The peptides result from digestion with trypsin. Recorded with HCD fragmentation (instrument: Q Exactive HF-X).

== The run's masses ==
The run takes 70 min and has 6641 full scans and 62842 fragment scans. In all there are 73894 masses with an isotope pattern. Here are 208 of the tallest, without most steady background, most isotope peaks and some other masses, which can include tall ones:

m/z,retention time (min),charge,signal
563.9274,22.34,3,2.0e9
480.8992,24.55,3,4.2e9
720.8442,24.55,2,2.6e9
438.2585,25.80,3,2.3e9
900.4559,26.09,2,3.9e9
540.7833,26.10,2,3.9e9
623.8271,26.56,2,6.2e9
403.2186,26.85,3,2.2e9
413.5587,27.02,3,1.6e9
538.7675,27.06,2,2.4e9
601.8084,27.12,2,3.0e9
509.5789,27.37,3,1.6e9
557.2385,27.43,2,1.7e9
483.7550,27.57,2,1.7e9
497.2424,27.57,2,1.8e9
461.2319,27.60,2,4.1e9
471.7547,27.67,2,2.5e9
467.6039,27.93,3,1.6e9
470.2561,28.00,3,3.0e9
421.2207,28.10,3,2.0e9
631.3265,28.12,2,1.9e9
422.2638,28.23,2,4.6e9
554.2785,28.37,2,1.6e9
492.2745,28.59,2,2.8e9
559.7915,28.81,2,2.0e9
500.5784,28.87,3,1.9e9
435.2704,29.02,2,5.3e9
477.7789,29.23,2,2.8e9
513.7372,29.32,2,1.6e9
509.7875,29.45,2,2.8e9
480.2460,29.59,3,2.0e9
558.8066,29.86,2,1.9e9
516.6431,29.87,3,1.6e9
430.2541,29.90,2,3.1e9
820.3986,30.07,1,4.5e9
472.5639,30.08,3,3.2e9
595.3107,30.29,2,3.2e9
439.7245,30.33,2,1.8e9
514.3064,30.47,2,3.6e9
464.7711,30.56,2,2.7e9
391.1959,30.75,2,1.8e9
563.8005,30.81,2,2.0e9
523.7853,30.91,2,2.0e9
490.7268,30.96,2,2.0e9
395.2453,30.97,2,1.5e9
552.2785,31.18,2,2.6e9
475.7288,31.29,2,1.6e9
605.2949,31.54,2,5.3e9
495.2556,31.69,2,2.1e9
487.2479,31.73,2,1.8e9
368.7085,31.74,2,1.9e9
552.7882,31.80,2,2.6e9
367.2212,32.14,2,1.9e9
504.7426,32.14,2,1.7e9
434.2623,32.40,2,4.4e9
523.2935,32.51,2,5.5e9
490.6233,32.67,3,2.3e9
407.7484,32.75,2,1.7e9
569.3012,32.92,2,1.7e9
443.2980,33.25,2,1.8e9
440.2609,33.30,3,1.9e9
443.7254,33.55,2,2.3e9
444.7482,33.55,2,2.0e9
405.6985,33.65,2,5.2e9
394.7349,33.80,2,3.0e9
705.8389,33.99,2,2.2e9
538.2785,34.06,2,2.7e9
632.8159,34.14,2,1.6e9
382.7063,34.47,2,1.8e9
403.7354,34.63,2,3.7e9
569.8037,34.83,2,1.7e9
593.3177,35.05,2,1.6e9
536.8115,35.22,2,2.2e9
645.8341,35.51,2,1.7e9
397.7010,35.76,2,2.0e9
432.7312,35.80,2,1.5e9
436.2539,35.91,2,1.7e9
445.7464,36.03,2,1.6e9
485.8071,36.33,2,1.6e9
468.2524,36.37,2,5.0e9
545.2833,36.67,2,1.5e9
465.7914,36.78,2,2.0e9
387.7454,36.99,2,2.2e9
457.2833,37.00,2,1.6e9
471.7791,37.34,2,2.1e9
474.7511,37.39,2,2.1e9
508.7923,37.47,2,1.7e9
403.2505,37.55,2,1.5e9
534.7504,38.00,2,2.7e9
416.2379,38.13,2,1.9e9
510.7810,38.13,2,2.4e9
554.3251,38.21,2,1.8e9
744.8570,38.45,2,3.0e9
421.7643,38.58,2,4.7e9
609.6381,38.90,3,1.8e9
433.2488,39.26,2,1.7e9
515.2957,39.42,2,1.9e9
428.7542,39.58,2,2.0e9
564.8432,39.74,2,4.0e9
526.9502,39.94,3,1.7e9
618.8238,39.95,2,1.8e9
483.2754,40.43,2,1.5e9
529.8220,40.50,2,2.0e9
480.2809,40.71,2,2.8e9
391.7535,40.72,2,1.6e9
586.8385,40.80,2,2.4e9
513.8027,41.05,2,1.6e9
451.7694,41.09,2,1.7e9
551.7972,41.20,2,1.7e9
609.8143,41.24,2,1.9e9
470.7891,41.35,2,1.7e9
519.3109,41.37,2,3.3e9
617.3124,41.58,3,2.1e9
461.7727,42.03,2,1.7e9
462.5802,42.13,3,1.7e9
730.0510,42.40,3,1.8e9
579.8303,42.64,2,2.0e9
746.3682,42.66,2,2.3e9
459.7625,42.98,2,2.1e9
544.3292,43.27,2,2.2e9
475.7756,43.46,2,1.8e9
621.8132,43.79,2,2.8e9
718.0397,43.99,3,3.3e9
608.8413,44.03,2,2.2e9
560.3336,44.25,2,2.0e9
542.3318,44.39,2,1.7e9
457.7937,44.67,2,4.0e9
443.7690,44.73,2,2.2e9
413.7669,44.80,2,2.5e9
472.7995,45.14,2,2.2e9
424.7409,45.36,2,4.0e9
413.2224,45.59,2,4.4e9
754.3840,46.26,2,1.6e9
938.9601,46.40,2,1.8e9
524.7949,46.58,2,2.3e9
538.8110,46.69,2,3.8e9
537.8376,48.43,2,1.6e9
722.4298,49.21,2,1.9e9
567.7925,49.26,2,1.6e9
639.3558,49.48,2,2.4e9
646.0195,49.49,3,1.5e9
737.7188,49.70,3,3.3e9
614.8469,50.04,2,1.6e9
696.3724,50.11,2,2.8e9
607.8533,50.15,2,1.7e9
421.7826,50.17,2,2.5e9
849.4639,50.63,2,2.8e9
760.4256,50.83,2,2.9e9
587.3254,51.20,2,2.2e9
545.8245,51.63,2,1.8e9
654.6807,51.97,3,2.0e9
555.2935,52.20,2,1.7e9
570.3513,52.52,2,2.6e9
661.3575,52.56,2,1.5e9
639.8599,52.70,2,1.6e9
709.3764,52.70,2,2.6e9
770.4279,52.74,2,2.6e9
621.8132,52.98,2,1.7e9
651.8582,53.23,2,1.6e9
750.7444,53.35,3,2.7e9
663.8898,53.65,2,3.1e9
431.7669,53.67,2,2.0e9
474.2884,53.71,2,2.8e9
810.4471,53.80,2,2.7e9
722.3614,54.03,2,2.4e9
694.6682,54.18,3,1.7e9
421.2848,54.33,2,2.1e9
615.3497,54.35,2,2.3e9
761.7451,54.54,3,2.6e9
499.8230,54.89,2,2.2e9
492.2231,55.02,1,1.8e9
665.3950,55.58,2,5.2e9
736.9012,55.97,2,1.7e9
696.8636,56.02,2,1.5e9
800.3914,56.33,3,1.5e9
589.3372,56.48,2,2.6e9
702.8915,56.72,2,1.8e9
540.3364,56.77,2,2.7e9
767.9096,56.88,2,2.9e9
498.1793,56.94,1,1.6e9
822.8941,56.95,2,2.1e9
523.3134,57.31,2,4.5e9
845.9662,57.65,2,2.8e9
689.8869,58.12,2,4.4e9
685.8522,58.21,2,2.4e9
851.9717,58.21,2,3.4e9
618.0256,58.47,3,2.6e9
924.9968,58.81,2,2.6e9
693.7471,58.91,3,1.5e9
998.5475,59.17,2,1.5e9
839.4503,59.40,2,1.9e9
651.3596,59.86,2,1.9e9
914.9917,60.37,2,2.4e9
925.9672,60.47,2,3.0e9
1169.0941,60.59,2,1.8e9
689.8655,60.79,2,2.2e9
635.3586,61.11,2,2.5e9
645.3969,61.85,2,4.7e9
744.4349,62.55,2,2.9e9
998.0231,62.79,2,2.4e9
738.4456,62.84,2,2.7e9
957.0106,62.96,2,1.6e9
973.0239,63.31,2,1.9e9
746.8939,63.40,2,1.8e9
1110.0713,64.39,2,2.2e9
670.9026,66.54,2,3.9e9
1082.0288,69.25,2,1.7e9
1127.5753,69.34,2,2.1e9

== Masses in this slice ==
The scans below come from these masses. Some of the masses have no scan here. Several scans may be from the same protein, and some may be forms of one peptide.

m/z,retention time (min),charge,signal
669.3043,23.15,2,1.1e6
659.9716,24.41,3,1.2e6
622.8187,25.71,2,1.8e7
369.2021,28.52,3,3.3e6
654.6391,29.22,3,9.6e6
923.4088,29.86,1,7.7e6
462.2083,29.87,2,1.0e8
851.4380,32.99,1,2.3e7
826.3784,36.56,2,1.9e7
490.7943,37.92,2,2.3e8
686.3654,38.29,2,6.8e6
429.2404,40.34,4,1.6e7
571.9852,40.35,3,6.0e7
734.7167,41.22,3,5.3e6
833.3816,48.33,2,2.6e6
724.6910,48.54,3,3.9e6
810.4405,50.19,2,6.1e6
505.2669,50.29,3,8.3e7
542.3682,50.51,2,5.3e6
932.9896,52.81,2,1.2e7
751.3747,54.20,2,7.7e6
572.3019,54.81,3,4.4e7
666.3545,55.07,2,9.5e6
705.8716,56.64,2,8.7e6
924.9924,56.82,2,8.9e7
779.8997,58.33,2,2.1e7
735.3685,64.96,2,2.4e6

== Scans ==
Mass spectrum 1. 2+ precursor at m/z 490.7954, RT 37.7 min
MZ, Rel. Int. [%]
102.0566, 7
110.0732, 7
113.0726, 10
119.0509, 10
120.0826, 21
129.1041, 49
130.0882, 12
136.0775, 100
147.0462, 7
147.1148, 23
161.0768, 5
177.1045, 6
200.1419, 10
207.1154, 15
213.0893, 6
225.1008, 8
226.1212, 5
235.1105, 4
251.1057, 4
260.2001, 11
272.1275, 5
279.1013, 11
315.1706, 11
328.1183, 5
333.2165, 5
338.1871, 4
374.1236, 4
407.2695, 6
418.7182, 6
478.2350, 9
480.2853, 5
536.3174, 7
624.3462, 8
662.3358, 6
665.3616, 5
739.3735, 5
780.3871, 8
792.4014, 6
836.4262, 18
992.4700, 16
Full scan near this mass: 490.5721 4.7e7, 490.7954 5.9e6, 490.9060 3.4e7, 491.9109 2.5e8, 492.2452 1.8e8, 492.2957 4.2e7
Call: HSIVHFIK [75%] / something unlisted [25%]
Source protein: Uncharacterized protein (CKN69_08780, A0A2R7ZW17), if the peptide is right
Interpreted peaks: 110.07: imm. H, 120.08: imm. F, 129.10: y1-H2O, 130.09: y1-NH3, 147.11: y1, 225.10: b2, 260.20: y2, 338.19: b3, 407.27: y3

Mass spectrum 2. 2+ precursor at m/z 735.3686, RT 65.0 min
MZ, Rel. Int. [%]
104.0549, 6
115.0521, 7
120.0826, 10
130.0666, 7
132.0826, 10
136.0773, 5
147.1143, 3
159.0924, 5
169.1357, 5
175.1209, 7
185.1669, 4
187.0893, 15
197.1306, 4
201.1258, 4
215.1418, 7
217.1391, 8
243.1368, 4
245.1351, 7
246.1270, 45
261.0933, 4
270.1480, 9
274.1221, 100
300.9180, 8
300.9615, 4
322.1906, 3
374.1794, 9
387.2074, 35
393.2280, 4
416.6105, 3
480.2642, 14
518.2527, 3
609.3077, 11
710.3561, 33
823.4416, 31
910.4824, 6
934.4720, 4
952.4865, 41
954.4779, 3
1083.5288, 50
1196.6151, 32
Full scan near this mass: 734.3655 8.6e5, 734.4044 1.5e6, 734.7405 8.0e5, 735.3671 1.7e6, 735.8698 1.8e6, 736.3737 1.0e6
Call: SWLMELTESAFR [99%]
Source protein: Decarboxylating 6-phosphogluconate dehydrogenase (gnd, A0AAW9JM05)
Interpreted peaks: 104.05: imm. M, 120.08: imm. F, 159.09: imm. W, 175.12: y1, 197.13: int. LT-H2O, 215.14: int. LT, 217.14: int. LM-CO, 243.14: int. EL, 245.14: int. LM, 246.13: a2, 261.09: int. ME, 274.12: b2, 322.19: y2, 374.18: int. LME, 387.21: b3, 393.23: y3, 480.26: y4, 518.25: b4, 609.31: y5, 710.36: y6, 823.44: y7, 934.47: y8-H2O, 952.49: y8, 1083.53: y9, 1196.62: y10

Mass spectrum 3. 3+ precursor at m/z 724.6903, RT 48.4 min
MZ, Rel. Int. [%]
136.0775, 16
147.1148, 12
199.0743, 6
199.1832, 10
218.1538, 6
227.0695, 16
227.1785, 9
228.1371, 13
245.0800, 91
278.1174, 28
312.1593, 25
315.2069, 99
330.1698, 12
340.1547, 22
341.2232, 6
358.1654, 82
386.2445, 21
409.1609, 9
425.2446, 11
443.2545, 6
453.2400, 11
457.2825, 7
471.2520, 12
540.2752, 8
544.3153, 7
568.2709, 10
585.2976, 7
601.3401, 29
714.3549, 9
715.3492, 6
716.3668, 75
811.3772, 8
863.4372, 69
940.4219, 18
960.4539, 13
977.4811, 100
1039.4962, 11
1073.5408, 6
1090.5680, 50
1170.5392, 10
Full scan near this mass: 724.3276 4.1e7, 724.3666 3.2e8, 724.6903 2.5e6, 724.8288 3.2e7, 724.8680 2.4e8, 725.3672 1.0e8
Call: unassigned

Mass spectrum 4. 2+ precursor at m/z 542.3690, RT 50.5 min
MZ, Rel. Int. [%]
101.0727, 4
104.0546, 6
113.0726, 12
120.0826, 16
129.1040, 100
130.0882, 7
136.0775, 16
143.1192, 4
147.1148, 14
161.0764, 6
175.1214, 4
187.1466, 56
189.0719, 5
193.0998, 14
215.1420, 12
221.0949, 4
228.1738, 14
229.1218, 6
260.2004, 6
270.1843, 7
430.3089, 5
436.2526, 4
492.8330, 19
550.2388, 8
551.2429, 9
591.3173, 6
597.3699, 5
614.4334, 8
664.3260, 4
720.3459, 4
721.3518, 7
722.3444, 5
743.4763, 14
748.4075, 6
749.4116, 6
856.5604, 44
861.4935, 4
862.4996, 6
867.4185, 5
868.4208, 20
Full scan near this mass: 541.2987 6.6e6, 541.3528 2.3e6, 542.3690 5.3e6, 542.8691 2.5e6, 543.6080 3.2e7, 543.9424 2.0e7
Call: VKLEALGLLK [99%]
Source protein: DnaD domain protein (RAK27_15720, A0AAW9JZM0)
Interpreted peaks: 129.10: y1-H2O, 130.09: y1-NH3, 147.11: y1, 228.17: b2, 260.20: y2, 430.31: y4, 492.83: y9^2, 614.43: y6, 743.48: y7, 856.56: y8

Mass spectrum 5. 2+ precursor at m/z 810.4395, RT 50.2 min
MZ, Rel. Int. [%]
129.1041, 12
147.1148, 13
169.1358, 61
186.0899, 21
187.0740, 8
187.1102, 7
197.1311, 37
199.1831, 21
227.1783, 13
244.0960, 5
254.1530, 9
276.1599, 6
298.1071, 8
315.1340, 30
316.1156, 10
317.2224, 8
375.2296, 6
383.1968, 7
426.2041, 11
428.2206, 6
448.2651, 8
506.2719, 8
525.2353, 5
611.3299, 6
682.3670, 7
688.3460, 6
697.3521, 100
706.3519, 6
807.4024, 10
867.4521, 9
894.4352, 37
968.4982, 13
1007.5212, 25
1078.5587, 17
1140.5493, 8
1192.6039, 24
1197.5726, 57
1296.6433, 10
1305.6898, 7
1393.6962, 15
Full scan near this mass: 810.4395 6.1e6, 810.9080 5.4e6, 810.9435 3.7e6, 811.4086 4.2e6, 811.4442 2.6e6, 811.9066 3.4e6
Call: LLPVGGDTGQAYMGIK [99%]
Source protein: Phosphotransferase family protein (RAK27_15640, A0AAW9JWT1)
Interpreted peaks: 129.10: y1-H2O, 147.11: y1, 169.14: int. PV-CO, 197.13: int. PV, 199.18: a2, 227.18: b2, 254.15: int. PVG, 317.22: y3, 426.20: int. PVGGD, 448.27: y4, 611.33: y5, 682.37: y6, 688.35: y14-H2O^2, 697.35: y14^2, 867.45: y8, 968.50: y9, 1140.55: y11, 1197.57: y12, 1296.64: y13, 1393.70: y14
Likely interfering peptide: ANELNALSTAEMVEK (2+, m/z 810.41): 186.09: b2, 276.16: y2, 315.13: b3, 375.23: y3, 428.22: b4, 506.27: y4, 706.35: y6, 807.40: y7, 894.44: y8, 1007.52: y9, 1078.56: y10, 1192.60: y11, 1305.69: y12

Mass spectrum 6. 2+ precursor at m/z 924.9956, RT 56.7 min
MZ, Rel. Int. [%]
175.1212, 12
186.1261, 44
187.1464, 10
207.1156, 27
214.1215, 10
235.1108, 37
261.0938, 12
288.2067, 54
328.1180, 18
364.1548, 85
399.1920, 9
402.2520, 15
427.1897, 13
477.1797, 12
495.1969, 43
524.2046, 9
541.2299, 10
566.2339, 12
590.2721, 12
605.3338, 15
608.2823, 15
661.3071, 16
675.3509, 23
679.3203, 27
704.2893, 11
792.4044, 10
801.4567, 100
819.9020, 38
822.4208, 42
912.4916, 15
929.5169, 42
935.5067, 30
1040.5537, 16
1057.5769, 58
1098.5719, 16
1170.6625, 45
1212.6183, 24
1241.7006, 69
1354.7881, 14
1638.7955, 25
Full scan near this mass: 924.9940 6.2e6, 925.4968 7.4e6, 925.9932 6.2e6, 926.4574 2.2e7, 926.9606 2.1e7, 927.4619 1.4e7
Call: SFEMIALQQPVTTDLR [99%]
Source protein: Phosphate-specific transport system accessory protein PhoU (phoU, A0AAW9K502)
Interpreted peaks: 175.12: y1, 207.12: a2, 235.11: b2, 261.09: int. EM, 288.21: y2, 364.15: b3, 495.20: b4, 590.27: b5-H2O, 605.33: y5, 608.28: b5, 661.31: b6-H2O, 679.32: b6, 792.40: b7, 801.46: y7, 912.49: y8-NH3, 929.52: y8, 1040.55: y9-NH3, 1057.58: y9, 1170.66: y10, 1241.70: y11, 1354.79: y12

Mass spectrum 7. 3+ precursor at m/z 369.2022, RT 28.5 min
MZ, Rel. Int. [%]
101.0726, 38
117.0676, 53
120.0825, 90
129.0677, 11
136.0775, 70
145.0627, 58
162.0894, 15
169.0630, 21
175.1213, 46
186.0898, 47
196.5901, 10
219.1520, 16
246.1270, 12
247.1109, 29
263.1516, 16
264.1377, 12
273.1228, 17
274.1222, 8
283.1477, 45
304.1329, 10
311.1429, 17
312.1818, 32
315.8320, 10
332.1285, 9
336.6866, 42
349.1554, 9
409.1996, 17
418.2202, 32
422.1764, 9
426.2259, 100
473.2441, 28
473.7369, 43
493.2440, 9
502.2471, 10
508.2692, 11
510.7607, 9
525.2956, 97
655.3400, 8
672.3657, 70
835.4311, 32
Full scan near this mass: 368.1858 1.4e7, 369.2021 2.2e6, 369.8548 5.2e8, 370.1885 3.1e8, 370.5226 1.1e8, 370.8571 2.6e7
Call: none found

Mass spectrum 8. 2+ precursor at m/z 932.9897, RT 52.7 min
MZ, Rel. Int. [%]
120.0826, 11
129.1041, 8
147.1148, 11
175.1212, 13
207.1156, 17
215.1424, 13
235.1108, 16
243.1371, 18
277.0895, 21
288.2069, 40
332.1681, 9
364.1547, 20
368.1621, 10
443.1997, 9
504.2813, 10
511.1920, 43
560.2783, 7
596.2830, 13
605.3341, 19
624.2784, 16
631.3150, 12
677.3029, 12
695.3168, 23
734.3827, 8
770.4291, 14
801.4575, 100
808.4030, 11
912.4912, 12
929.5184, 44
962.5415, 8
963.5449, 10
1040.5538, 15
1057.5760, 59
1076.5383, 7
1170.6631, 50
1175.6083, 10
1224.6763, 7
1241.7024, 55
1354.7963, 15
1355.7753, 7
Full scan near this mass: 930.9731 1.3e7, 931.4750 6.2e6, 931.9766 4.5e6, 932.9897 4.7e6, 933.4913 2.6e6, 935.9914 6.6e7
Against scan 6, this peptide measures about 15.99 Da heavier. Recurring here: scan 6's y2, y5, y7, y8, y9, y10, y11 and y12. Moved by the same mass: that scan's b4 to 511.19, b5 to 624.28, b6 to 695.32, b7 to 808.40.
Call: SFEM[Oxidation]IALQQPVTTDLR [99%]
Source protein: Phosphate-specific transport system accessory protein PhoU (phoU, A0AAW9K502)
Interpreted peaks: 120.08: imm. F, 175.12: y1, 207.12: a2, 235.11: b2, 277.09: int. EM[Oxidation], 288.21: y2, 332.17: int. M[Oxidation]IA, 364.15: b3, 504.28: y4, 511.19: b4, 560.28: b5-CH4SO, 596.28: a5, 605.33: y5, 624.28: b5, 631.32: b6-CH4SO, 677.30: b6-H2O, 695.32: b6, 801.46: y7, 808.40: b7, 912.49: y8-NH3, 929.52: y8, 1040.55: y9-NH3, 1057.58: y9, 1170.66: y10, 1224.68: y11-NH3, 1241.70: y11, 1354.80: y12

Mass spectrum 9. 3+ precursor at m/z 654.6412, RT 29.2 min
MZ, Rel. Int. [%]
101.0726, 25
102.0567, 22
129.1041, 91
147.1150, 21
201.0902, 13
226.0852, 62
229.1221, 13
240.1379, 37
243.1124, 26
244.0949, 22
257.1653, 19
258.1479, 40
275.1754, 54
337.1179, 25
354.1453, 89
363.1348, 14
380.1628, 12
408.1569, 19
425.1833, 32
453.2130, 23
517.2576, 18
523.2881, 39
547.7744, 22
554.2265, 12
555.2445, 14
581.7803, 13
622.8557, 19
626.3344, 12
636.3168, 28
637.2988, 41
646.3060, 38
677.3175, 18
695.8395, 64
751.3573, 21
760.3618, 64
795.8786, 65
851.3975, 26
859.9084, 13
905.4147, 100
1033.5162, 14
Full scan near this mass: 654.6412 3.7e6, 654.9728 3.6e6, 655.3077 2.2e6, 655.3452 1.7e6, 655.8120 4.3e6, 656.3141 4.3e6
Call: ENQAEVEEKPMSEADQK [99%]
Source protein: DnaD domain protein (RAK27_15720, A0AAW9JZM0)
Interpreted peaks: 101.07: imm. Q, 102.06: a1, 129.10: y1-H2O, 147.12: y1, 201.09: int. AE, 226.09: b2-H2O, 229.12: int. EV, 243.11: int. NQ, 244.09: b2, 257.17: y2-H2O, 258.15: y2-NH3, 275.18: y2, 354.15: b3-H2O, 425.18: b4-H2O, 453.21: y8^2, 517.26: y9^2, 554.23: b5-H2O, 581.78: y10^2, 637.30: y11-H2O^2, 646.31: y11^2, 677.32: y6, 695.84: y12^2, 751.36: y13-H2O^2, 760.36: y13^2, 795.88: y14^2, 851.40: y15-NH3^2, 859.91: y15^2, 905.41: y8, 1033.52: y9

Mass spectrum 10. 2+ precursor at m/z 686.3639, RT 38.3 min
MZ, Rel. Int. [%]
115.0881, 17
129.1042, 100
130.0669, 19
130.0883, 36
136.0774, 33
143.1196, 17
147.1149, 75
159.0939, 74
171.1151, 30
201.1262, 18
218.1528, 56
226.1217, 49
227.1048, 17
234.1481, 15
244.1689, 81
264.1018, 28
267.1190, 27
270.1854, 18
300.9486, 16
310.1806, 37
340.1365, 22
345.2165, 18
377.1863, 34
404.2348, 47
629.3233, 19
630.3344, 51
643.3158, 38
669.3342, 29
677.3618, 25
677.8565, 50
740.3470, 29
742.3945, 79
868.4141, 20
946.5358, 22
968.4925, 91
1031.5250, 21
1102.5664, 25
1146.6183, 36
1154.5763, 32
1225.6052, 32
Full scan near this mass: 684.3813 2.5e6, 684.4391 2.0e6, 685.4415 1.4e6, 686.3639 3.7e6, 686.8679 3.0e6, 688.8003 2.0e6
Call: NRQETLPEWAK [99%]
Source protein: DnaD domain protein (RAK27_15720, A0AAW9JZM0)
Interpreted peaks: 129.10: y1-H2O, 130.09: y1-NH3, 147.11: y1, 159.09: imm. W, 201.13: y2-NH3, 218.15: y2, 227.10: int. PE, 404.23: y3, 630.33: y5, 677.36: prec-H2O^2, 677.86: prec-NH3^2, 742.39: b6, 968.49: b8, 1154.58: b9, 1225.61: b10

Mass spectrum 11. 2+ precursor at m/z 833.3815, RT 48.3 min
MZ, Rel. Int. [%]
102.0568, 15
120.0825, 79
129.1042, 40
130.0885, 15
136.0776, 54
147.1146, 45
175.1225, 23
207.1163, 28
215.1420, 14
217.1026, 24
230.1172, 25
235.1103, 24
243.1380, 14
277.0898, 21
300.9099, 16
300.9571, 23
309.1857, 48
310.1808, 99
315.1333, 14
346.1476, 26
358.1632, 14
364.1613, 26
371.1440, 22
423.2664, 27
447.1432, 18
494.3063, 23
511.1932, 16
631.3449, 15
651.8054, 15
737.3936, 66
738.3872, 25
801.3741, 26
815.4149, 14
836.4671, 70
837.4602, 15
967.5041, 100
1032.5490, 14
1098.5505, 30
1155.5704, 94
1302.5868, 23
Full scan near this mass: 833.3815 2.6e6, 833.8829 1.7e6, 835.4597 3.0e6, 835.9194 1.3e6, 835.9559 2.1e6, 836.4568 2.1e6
Call: FSEM[Oxidation]GMMVNEAIYK [99%]
Source protein: Phosphate-specific transport system accessory protein PhoU (phoU, A0AAW9K502)
Interpreted peaks: 102.06: imm. E, 120.08: imm. F, 129.10: y1-H2O, 130.09: y1-NH3, 136.08: imm. Y, 147.11: y1, 207.12: a2, 217.10: b2-H2O, 235.11: b2, 277.09: int. EM[Oxidation], 310.18: y2, 315.13: int. NEA, 346.15: b3-H2O, 364.16: b3, 423.27: y3, 494.31: y4, 511.19: b4, 651.81: y11^2, 737.39: y6, 836.47: y7, 967.50: y8, 1098.55: y9, 1155.57: y10

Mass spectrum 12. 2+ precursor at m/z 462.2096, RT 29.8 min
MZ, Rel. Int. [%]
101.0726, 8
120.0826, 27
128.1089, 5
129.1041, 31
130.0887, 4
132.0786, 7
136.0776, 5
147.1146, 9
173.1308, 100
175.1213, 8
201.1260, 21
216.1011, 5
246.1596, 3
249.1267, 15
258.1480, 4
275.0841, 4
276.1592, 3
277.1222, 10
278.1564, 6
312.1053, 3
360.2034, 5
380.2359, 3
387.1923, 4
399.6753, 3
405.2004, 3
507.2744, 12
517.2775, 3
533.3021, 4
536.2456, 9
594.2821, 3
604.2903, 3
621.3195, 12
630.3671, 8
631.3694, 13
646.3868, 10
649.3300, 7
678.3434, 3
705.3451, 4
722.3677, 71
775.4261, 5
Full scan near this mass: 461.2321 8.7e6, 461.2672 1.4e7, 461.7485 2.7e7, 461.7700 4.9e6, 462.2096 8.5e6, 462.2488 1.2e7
Call: NC[Carbamidomethyl]IEEMK [90%]
Source protein: Phosphate-specific transport system accessory protein PhoU (phoU, A0AAW9K502)
Interpreted peaks: 129.10: y1-H2O, 130.09: y1-NH3, 147.11: y1, 275.08: b2, 278.16: y2, 536.25: y4, 649.33: y5

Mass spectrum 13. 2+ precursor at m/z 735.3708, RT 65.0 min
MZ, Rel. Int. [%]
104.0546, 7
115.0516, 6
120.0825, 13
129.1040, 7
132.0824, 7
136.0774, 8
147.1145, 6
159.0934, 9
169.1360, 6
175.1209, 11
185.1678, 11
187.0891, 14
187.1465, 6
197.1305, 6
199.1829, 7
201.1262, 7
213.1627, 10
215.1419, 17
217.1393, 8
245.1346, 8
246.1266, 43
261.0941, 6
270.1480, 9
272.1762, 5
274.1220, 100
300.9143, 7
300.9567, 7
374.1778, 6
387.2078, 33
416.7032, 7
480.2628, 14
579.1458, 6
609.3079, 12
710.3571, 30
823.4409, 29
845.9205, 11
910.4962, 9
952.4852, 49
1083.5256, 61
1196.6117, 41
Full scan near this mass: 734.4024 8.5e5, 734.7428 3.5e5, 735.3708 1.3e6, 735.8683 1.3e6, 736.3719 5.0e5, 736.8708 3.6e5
The same precursor as scan 2 and at about the same time. Shared peaks include that scan's y1, y4, y5, y6, y7, y8, y9 and y10.
Call: SWLMELTESAFR [99%]
Source protein: Decarboxylating 6-phosphogluconate dehydrogenase (gnd, A0AAW9JM05)
Interpreted peaks: 104.05: imm. M, 120.08: imm. F, 159.09: imm. W, 175.12: y1, 187.15: int. LT-CO, 197.13: int. LT-H2O, 215.14: int. LT, 217.14: int. LM-CO, 245.13: int. LM, 246.13: a2, 261.09: int. ME, 274.12: b2, 374.18: int. LME, 387.21: b3, 480.26: y4, 609.31: y5, 710.36: y6, 823.44: y7, 952.49: y8, 1083.53: y9, 1196.61: y10

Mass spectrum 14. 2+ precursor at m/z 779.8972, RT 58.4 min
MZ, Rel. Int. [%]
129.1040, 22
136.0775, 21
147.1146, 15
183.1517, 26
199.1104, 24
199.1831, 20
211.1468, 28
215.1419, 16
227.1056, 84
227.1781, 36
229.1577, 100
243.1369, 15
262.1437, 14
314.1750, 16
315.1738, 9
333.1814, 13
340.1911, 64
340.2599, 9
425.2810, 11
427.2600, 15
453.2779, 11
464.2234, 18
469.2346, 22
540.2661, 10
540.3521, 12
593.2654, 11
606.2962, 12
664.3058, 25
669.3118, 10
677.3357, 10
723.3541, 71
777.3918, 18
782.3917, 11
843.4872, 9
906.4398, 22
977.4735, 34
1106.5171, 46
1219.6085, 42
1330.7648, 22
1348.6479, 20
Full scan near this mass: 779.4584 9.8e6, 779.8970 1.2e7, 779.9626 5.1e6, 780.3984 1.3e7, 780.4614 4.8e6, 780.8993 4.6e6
Call: IPEIEAEIAEMADK [99%]
Source protein: Phosphate-specific transport system accessory protein PhoU (phoU, A0AAW9K502)
Interpreted peaks: 129.10: y1-H2O, 147.11: y1, 183.15: a2, 199.11: int. PE-CO, 211.15: b2, 215.14: int. EI-CO, 227.11: int. PE, 243.14: int. EI, 262.14: y2, 314.18: int. IEA, 315.17: y3-H2O, 333.18: y3, 340.19: b3, 425.28: a4, 453.28: b4, 464.22: y4, 469.23: int. PEIE, 593.27: y5, 664.31: y6, 723.35: y13^2, 777.39: y7, 906.44: y8, 977.47: y9, 1106.52: y10, 1219.61: y11, 1348.65: y12

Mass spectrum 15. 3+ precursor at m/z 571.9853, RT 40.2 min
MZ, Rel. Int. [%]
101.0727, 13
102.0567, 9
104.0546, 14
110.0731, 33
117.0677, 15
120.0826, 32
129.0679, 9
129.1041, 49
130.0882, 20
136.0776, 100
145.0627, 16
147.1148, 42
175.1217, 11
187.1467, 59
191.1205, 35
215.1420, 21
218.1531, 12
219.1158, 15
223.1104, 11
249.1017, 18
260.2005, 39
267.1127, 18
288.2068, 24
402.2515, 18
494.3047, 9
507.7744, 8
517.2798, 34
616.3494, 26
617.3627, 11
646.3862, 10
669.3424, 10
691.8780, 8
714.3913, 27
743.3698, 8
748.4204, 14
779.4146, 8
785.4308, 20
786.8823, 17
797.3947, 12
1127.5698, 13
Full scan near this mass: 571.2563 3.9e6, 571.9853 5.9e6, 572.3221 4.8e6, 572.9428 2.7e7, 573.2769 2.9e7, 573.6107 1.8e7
Call: AFINHDKELASEVIK [90%]
Source protein: Phosphate-specific transport system accessory protein PhoU (phoU, A0AAW9K502)
Interpreted peaks: 102.06: imm. E, 110.07: imm. H, 120.08: imm. F, 129.10: y1-H2O, 130.09: y1-NH3, 147.11: y1, 191.12: a2, 219.12: b2, 260.20: y2, 646.39: y6, 669.34: b12-H2O^2, 691.88: y12^2, 748.42: y13^2
Likely interfering peptide: GSSDDKGPGMAGYYALK (3+, m/z 572.94): 145.06: b2, 494.30: y4, 714.39: y6, 785.43: y7, 1127.57: y11

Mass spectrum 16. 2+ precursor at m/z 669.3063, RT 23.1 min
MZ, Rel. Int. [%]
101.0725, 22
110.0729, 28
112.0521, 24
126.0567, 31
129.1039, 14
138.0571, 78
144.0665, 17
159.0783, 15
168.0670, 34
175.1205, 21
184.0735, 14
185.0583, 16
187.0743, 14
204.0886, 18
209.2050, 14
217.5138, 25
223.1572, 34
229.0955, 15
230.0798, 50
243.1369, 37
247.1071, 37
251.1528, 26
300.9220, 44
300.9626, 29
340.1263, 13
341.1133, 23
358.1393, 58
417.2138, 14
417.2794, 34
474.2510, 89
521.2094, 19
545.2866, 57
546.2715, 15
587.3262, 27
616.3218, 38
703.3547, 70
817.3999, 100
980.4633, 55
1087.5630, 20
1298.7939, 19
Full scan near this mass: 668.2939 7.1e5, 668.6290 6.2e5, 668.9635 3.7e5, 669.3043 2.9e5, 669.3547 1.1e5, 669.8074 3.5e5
Call: N[Deamidated]NQYNSAAGNQR [65%] / NN[Deamidated]QYNSAAGNQR [35%]
Positional isomers that this scan does not fully resolve.
Source protein: DnaD domain protein (RAK27_15720, A0AAW9JZM0)
Interpreted peaks (best match): 101.07: imm. Q, 159.08: int. SA, 175.12: y1, 230.08: b2, 340.13: b3-H2O, 341.11: b3-NH3, 358.14: b3, 474.25: y4, 521.21: b4, 545.29: y5, 616.32: y6, 703.35: y7, 817.40: y8, 980.46: y9

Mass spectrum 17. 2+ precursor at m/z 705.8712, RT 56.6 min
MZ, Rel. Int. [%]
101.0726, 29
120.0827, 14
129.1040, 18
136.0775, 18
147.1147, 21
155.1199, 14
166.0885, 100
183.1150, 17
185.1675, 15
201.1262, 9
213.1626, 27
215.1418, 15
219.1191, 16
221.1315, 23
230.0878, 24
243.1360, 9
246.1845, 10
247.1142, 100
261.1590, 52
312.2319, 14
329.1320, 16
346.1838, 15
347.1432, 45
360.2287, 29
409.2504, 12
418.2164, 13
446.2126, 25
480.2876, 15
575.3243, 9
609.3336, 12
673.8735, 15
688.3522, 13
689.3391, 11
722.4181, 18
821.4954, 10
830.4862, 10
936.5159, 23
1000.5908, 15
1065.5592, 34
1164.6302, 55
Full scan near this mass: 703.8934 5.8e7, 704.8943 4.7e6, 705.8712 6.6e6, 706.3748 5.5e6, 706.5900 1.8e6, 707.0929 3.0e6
Call: VM[Oxidation]VEDVLEAYVK [99%]
Source protein: Phosphate-specific transport system accessory protein PhoU (phoU, A0AAW9K502)
Interpreted peaks: 129.10: y1-H2O, 136.08: imm. Y, 147.11: y1, 183.12: b2-CH4SO, 219.12: a2, 246.18: y2, 247.11: b2, 346.18: b3, 409.25: y3, 480.29: y4, 609.33: y5, 673.87: prec-CH4SO^2, 722.42: y6, 821.50: y7, 936.52: y8, 1065.56: y9, 1164.63: y10

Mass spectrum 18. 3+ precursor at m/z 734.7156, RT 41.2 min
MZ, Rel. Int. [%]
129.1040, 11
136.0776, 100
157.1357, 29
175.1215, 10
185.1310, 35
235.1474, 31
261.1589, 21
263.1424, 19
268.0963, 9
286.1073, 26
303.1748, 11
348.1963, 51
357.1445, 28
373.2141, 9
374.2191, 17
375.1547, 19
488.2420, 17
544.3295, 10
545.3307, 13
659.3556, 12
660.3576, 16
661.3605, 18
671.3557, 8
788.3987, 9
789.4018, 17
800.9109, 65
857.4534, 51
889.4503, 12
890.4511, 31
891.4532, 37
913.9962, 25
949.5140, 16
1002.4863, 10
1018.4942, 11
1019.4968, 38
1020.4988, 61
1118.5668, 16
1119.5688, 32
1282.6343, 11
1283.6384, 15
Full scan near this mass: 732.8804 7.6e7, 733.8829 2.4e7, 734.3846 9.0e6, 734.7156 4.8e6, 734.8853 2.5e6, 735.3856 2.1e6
Call: DSTALIGNERPVETTQLDNK selected as M+1 [90%]
Source protein: DnaD domain protein (RAK27_15720, A0AAW9JZM0)
Interpreted peaks: 129.10: y1-H2O, 261.16: y2, 286.11: b3-H2O, 357.14: b4-H2O, 373.21: int. STAL, 375.15: b4, 488.24: b5, 800.91: y14^2, 857.45: y15^2, 914.00: y16^2, 949.51: y17^2, 1019.50: b19-NH3^2

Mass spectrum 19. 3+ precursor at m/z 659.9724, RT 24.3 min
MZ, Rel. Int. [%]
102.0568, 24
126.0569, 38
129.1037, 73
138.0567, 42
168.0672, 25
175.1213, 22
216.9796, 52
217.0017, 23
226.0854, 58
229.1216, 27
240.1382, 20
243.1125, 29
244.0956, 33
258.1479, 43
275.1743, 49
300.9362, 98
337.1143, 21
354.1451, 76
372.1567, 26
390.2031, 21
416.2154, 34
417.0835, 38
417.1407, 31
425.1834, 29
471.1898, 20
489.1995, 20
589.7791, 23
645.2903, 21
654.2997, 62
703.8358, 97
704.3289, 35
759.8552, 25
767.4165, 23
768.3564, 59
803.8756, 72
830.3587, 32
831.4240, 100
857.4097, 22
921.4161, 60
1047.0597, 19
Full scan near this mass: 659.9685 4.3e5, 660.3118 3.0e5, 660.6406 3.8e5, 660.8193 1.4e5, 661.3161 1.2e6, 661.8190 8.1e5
Relative to scan 9, the neutral mass is about 15.99 Da heavier. Recurring here: that scan's b2 and y2. Moved by the same mass, divided by the ion's charge: that scan's y8 to 921.42, y10^2 to 589.78, y11^2 to 654.30, y12^2 to 703.84, y13^2 to 768.36.
Call: ENQAEVEEKPM[Oxidation]SEADQK [99%]
Source protein: DnaD domain protein (RAK27_15720, A0AAW9JZM0)
Interpreted peaks: 102.06: a1, 129.10: y1-H2O, 226.09: b2-H2O, 229.12: int. EV, 243.11: int. NQ, 244.10: b2, 258.15: y2-NH3, 275.17: y2, 354.15: b3-H2O, 372.16: b3, 390.20: y3, 425.18: b4-H2O, 589.78: y10^2, 645.29: y11-H2O^2, 654.30: y11^2, 703.84: y12^2, 768.36: y13^2, 803.88: y14^2, 857.41: y8-CH4SO, 921.42: y8

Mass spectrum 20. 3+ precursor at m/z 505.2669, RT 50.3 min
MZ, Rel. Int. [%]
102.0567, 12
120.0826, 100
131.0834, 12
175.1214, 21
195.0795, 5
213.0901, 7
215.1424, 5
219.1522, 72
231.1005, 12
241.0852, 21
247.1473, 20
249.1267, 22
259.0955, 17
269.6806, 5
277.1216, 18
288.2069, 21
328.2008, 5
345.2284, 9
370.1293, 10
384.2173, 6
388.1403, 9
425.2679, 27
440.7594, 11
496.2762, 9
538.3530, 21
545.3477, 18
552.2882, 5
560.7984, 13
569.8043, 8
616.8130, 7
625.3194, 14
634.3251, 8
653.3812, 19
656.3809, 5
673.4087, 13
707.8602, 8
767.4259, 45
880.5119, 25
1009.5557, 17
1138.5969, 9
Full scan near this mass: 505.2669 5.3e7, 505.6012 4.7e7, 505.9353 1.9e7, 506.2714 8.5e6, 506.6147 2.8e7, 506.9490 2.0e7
Call: VFEEELNDLHLR [99%]
Source protein: Phosphate-specific transport system accessory protein PhoU (phoU, A0AAW9K502)
Interpreted peaks: 102.06: imm. E, 120.08: imm. F, 175.12: y1, 219.15: a2, 231.10: int. EE-CO, 241.09: int. EE-H2O, 247.15: b2, 249.13: int. FE-CO, 259.10: int. EE, 269.68: y4^2, 277.12: int. FE, 288.21: y2, 370.13: int. EEE-H2O, 384.22: y6^2, 388.14: int. EEE, 425.27: y3, 440.76: y7^2, 496.28: y8-H2O^2, 538.35: y4, 560.80: y9-H2O^2, 569.80: y9^2, 625.32: y10-H2O^2, 634.33: y10^2, 653.38: y5, 707.86: y11^2, 767.43: y6, 880.51: y7, 1009.56: y8, 1138.60: y9

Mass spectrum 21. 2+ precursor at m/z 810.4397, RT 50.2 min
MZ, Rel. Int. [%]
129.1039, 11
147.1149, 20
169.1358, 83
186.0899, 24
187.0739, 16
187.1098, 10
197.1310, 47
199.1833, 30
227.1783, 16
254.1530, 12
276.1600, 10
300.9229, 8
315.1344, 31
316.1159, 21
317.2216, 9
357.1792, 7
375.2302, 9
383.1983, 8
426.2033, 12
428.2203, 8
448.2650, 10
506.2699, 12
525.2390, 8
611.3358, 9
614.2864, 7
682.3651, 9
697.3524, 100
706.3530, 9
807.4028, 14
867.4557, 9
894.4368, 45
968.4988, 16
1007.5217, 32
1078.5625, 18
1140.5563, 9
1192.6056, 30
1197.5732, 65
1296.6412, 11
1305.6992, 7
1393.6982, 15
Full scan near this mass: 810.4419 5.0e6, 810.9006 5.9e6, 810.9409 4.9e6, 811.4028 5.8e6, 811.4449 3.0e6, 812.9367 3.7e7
The same precursor as scan 5 and at about the same time. Recurring here: scan 5's y6, y8, y9, y11, y12, y13, y14 and y14^2.
Call: LLPVGGDTGQAYMGIK [99%]
Source protein: Phosphotransferase family protein (RAK27_15640, A0AAW9JWT1)
Interpreted peaks: 129.10: y1-H2O, 147.11: y1, 199.18: a2, 227.18: b2, 254.15: int. PVG, 317.22: y3, 426.20: int. PVGGD, 448.27: y4, 611.34: y5, 682.37: y6, 697.35: y14^2, 867.46: y8, 968.50: y9, 1140.56: y11, 1197.57: y12, 1296.64: y13, 1393.70: y14
Likely interfering peptide: ANELNALSTAEMVEK (2+, m/z 810.41): 186.09: b2, 276.16: y2, 315.13: b3, 375.23: y3, 428.22: b4, 506.27: y4, 706.35: y6, 807.40: y7, 894.44: y8, 1007.52: y9, 1078.56: y10, 1192.61: y11

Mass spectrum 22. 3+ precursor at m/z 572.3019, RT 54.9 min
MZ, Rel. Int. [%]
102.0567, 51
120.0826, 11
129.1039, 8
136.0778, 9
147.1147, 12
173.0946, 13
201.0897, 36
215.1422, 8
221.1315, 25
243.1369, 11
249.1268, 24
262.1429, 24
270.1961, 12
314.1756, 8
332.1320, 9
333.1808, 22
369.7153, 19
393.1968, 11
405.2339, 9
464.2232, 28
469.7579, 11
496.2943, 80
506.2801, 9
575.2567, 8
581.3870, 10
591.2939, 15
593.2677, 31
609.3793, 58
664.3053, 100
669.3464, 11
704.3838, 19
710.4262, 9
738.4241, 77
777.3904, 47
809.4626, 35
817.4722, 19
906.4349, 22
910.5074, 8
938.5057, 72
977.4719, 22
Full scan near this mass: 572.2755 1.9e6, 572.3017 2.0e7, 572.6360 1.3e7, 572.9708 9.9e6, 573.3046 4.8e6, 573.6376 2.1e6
Compared with scan 14, the neutral mass is about 156.10 Da heavier. Recurring here: that scan's y2, y3, y4, y5, y6, y7, y8 and y9. Shifted by that mass: that scan's b3 to 496.29 (b4 here), b4 to 609.38 (b5 here).
Call: RIPEIEAEIAEMADK [99%]
Source protein: Phosphate-specific transport system accessory protein PhoU (phoU, A0AAW9K502)
Interpreted peaks: 102.06: imm. E, 129.10: y1-H2O, 147.11: y1, 173.09: int. EA-CO, 201.09: int. EA, 215.14: int. EI-CO, 243.14: int. EI, 262.14: y2, 270.20: b2, 314.18: int. IEA, 332.13: int. AEM, 333.18: y3, 369.72: b6^2, 405.23: b7^2, 464.22: y4, 469.76: b8^2, 496.29: b4, 575.26: y5-H2O, 581.39: a5, 593.27: y5, 609.38: b5, 664.31: y6, 710.43: a6, 738.42: b6, 777.39: y7, 809.46: b7, 906.43: y8, 910.51: a8, 938.51: b8, 977.47: y9

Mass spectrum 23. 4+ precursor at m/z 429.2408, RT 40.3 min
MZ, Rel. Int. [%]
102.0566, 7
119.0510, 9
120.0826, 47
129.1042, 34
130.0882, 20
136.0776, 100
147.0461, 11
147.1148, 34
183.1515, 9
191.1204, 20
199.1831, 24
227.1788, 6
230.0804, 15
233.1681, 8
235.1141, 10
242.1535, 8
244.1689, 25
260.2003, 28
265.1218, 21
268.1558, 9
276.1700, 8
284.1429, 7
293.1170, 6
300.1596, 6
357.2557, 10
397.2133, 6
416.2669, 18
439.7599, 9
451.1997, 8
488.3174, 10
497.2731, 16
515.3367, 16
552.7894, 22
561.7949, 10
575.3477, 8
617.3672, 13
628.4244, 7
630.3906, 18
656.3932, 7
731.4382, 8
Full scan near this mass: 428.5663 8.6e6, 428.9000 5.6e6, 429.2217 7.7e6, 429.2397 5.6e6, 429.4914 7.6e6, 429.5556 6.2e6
Call: AFINHDKELASEVIK [90%]
Source protein: Phosphate-specific transport system accessory protein PhoU (phoU, A0AAW9K502)
Interpreted peaks: 102.06: imm. E, 120.08: imm. F, 130.09: y1-NH3, 147.11: y1, 191.12: a2, 260.20: y2, 488.32: y4, 575.35: y5

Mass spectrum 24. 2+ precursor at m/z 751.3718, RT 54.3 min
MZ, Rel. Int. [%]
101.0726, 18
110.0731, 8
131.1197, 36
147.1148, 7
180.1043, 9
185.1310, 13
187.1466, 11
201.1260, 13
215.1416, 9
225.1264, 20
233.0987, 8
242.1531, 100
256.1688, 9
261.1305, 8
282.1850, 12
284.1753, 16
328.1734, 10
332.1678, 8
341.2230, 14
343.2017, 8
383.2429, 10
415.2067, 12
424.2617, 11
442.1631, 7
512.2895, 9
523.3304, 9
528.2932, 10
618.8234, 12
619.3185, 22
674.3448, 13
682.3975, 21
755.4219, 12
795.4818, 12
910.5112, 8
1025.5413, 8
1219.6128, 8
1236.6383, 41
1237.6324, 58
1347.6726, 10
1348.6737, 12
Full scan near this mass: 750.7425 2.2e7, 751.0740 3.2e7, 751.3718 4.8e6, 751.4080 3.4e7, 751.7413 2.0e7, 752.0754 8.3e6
Call: IAAMDSEVDIYFK [90%]
Source protein: Phosphate-specific transport system accessory protein PhoU (phoU, A0AAW9K502)
Interpreted peaks: 147.11: y1, 185.13: b2, 256.17: b3

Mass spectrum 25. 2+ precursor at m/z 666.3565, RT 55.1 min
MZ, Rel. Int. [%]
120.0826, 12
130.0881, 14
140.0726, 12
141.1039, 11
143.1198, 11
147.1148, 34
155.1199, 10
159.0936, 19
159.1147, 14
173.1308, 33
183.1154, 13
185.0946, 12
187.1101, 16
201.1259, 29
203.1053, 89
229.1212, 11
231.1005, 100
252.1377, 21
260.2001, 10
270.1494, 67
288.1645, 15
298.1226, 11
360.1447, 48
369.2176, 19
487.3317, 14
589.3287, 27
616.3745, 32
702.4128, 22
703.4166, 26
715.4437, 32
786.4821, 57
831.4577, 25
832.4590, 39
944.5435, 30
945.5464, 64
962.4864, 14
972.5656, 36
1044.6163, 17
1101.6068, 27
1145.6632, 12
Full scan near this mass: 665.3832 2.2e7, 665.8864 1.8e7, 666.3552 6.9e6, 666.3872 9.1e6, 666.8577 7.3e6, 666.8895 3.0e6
Call: TEEWAVENLIK [99%]
Source protein: DnaD domain protein (RAK27_15720, A0AAW9JZM0)
Interpreted peaks: 130.09: y1-NH3, 147.11: y1, 159.09: imm. W, 201.13: int. VE-CO, 203.11: a2, 229.12: int. VE, 231.10: b2, 260.20: y2, 360.14: b3, 487.33: y4, 616.37: y5, 715.44: y6, 786.48: y7, 972.57: y8, 1101.61: y9

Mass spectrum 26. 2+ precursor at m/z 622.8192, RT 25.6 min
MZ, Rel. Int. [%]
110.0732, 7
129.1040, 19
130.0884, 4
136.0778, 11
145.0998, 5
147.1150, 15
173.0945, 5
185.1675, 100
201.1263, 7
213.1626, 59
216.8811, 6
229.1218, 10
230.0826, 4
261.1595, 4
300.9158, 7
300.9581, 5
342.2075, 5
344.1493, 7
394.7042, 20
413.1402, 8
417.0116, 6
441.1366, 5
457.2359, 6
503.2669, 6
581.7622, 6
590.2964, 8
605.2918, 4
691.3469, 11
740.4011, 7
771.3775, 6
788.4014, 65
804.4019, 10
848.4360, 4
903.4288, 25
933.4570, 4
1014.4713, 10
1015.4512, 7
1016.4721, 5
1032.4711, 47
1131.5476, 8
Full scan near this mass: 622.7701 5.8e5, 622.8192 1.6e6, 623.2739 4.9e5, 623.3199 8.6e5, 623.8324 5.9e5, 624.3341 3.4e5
Call: IVEDPTSNQNK [99%]
Source protein: DnaD domain protein (RAK27_15720, A0AAW9JZM0)
Interpreted peaks: 129.10: y1-H2O, 130.09: y1-NH3, 147.12: y1, 185.17: a2, 201.13: int. VE-CO, 213.16: b2, 229.12: int. VE, 261.16: y2, 342.21: b3, 344.15: int. VED, 394.70: y7^2, 457.24: b4, 503.27: y4, 590.30: y5, 691.35: y6, 771.38: y7-NH3, 788.40: y7, 903.43: y8, 1014.47: y9-H2O, 1015.45: y9-NH3, 1032.47: y9, 1131.55: y10

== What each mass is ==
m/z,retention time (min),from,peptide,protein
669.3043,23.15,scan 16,N[Deamidated]NQYNSAAGNQR (site uncertain),DnaD domain protein (A0AAW9JZM0)
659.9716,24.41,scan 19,ENQAEVEEKPM[Oxidation]SEADQK,DnaD domain protein (A0AAW9JZM0)
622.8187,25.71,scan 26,IVEDPTSNQNK,DnaD domain protein (A0AAW9JZM0)
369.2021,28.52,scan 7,not assigned,-
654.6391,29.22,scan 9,ENQAEVEEKPMSEADQK,DnaD domain protein (A0AAW9JZM0)
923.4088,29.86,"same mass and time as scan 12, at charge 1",NC[Carbamidomethyl]IEEMK,phoU
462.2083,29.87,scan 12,NC[Carbamidomethyl]IEEMK,phoU
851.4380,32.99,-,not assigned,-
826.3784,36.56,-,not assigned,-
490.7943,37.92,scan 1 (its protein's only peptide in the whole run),HSIVHFIK (uncertain),"Uncharacterized protein (A0A2R7ZW17), if the peptide is right (rests on one peptide)"
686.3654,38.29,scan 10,NRQETLPEWAK,DnaD domain protein (A0AAW9JZM0)
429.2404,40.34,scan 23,AFINHDKELASEVIK,phoU
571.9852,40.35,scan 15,AFINHDKELASEVIK,phoU
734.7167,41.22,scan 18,DSTALIGNERPVETTQLDNK selected as M+1,DnaD domain protein (A0AAW9JZM0)
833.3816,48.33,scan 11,FSEM[Oxidation]GMMVNEAIYK,phoU
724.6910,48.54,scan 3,not assigned,-
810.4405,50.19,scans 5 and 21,LLPVGGDTGQAYMGIK,Phosphotransferase family protein (A0AAW9JWT1)
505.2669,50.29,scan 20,VFEEELNDLHLR,phoU
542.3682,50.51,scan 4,VKLEALGLLK,DnaD domain protein (A0AAW9JZM0)
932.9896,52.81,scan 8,SFEM[Oxidation]IALQQPVTTDLR,phoU
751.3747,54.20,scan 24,IAAMDSEVDIYFK,phoU
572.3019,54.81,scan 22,RIPEIEAEIAEMADK,phoU
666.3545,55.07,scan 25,TEEWAVENLIK,DnaD domain protein (A0AAW9JZM0)
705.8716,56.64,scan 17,VM[Oxidation]VEDVLEAYVK,phoU
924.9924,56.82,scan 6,SFEMIALQQPVTTDLR,phoU
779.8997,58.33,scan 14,IPEIEAEIAEMADK,phoU
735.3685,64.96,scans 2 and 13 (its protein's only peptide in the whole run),SWLMELTESAFR,gnd (rests on one peptide)

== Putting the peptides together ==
- Scans 4, 9, 10, 16, 18, 19, 25 and 26: 7 peptides of DnaD domain protein (RAK27_15720, A0AAW9JZM0). These scans cover residues 84-93, 180-199, 284-294, 341-351 and 429-468 of its 486 residues.
- Scans 6, 8, 11, 12, 14, 15, 17, 20, 22, 23 and 24: 9 peptides of Phosphate-specific transport system accessory protein PhoU (phoU, A0AAW9K502). These scans cover residues 4-29, 33-47, 63-78, 112-126, 129-140, 149-161 and 166-172 of its 222 residues.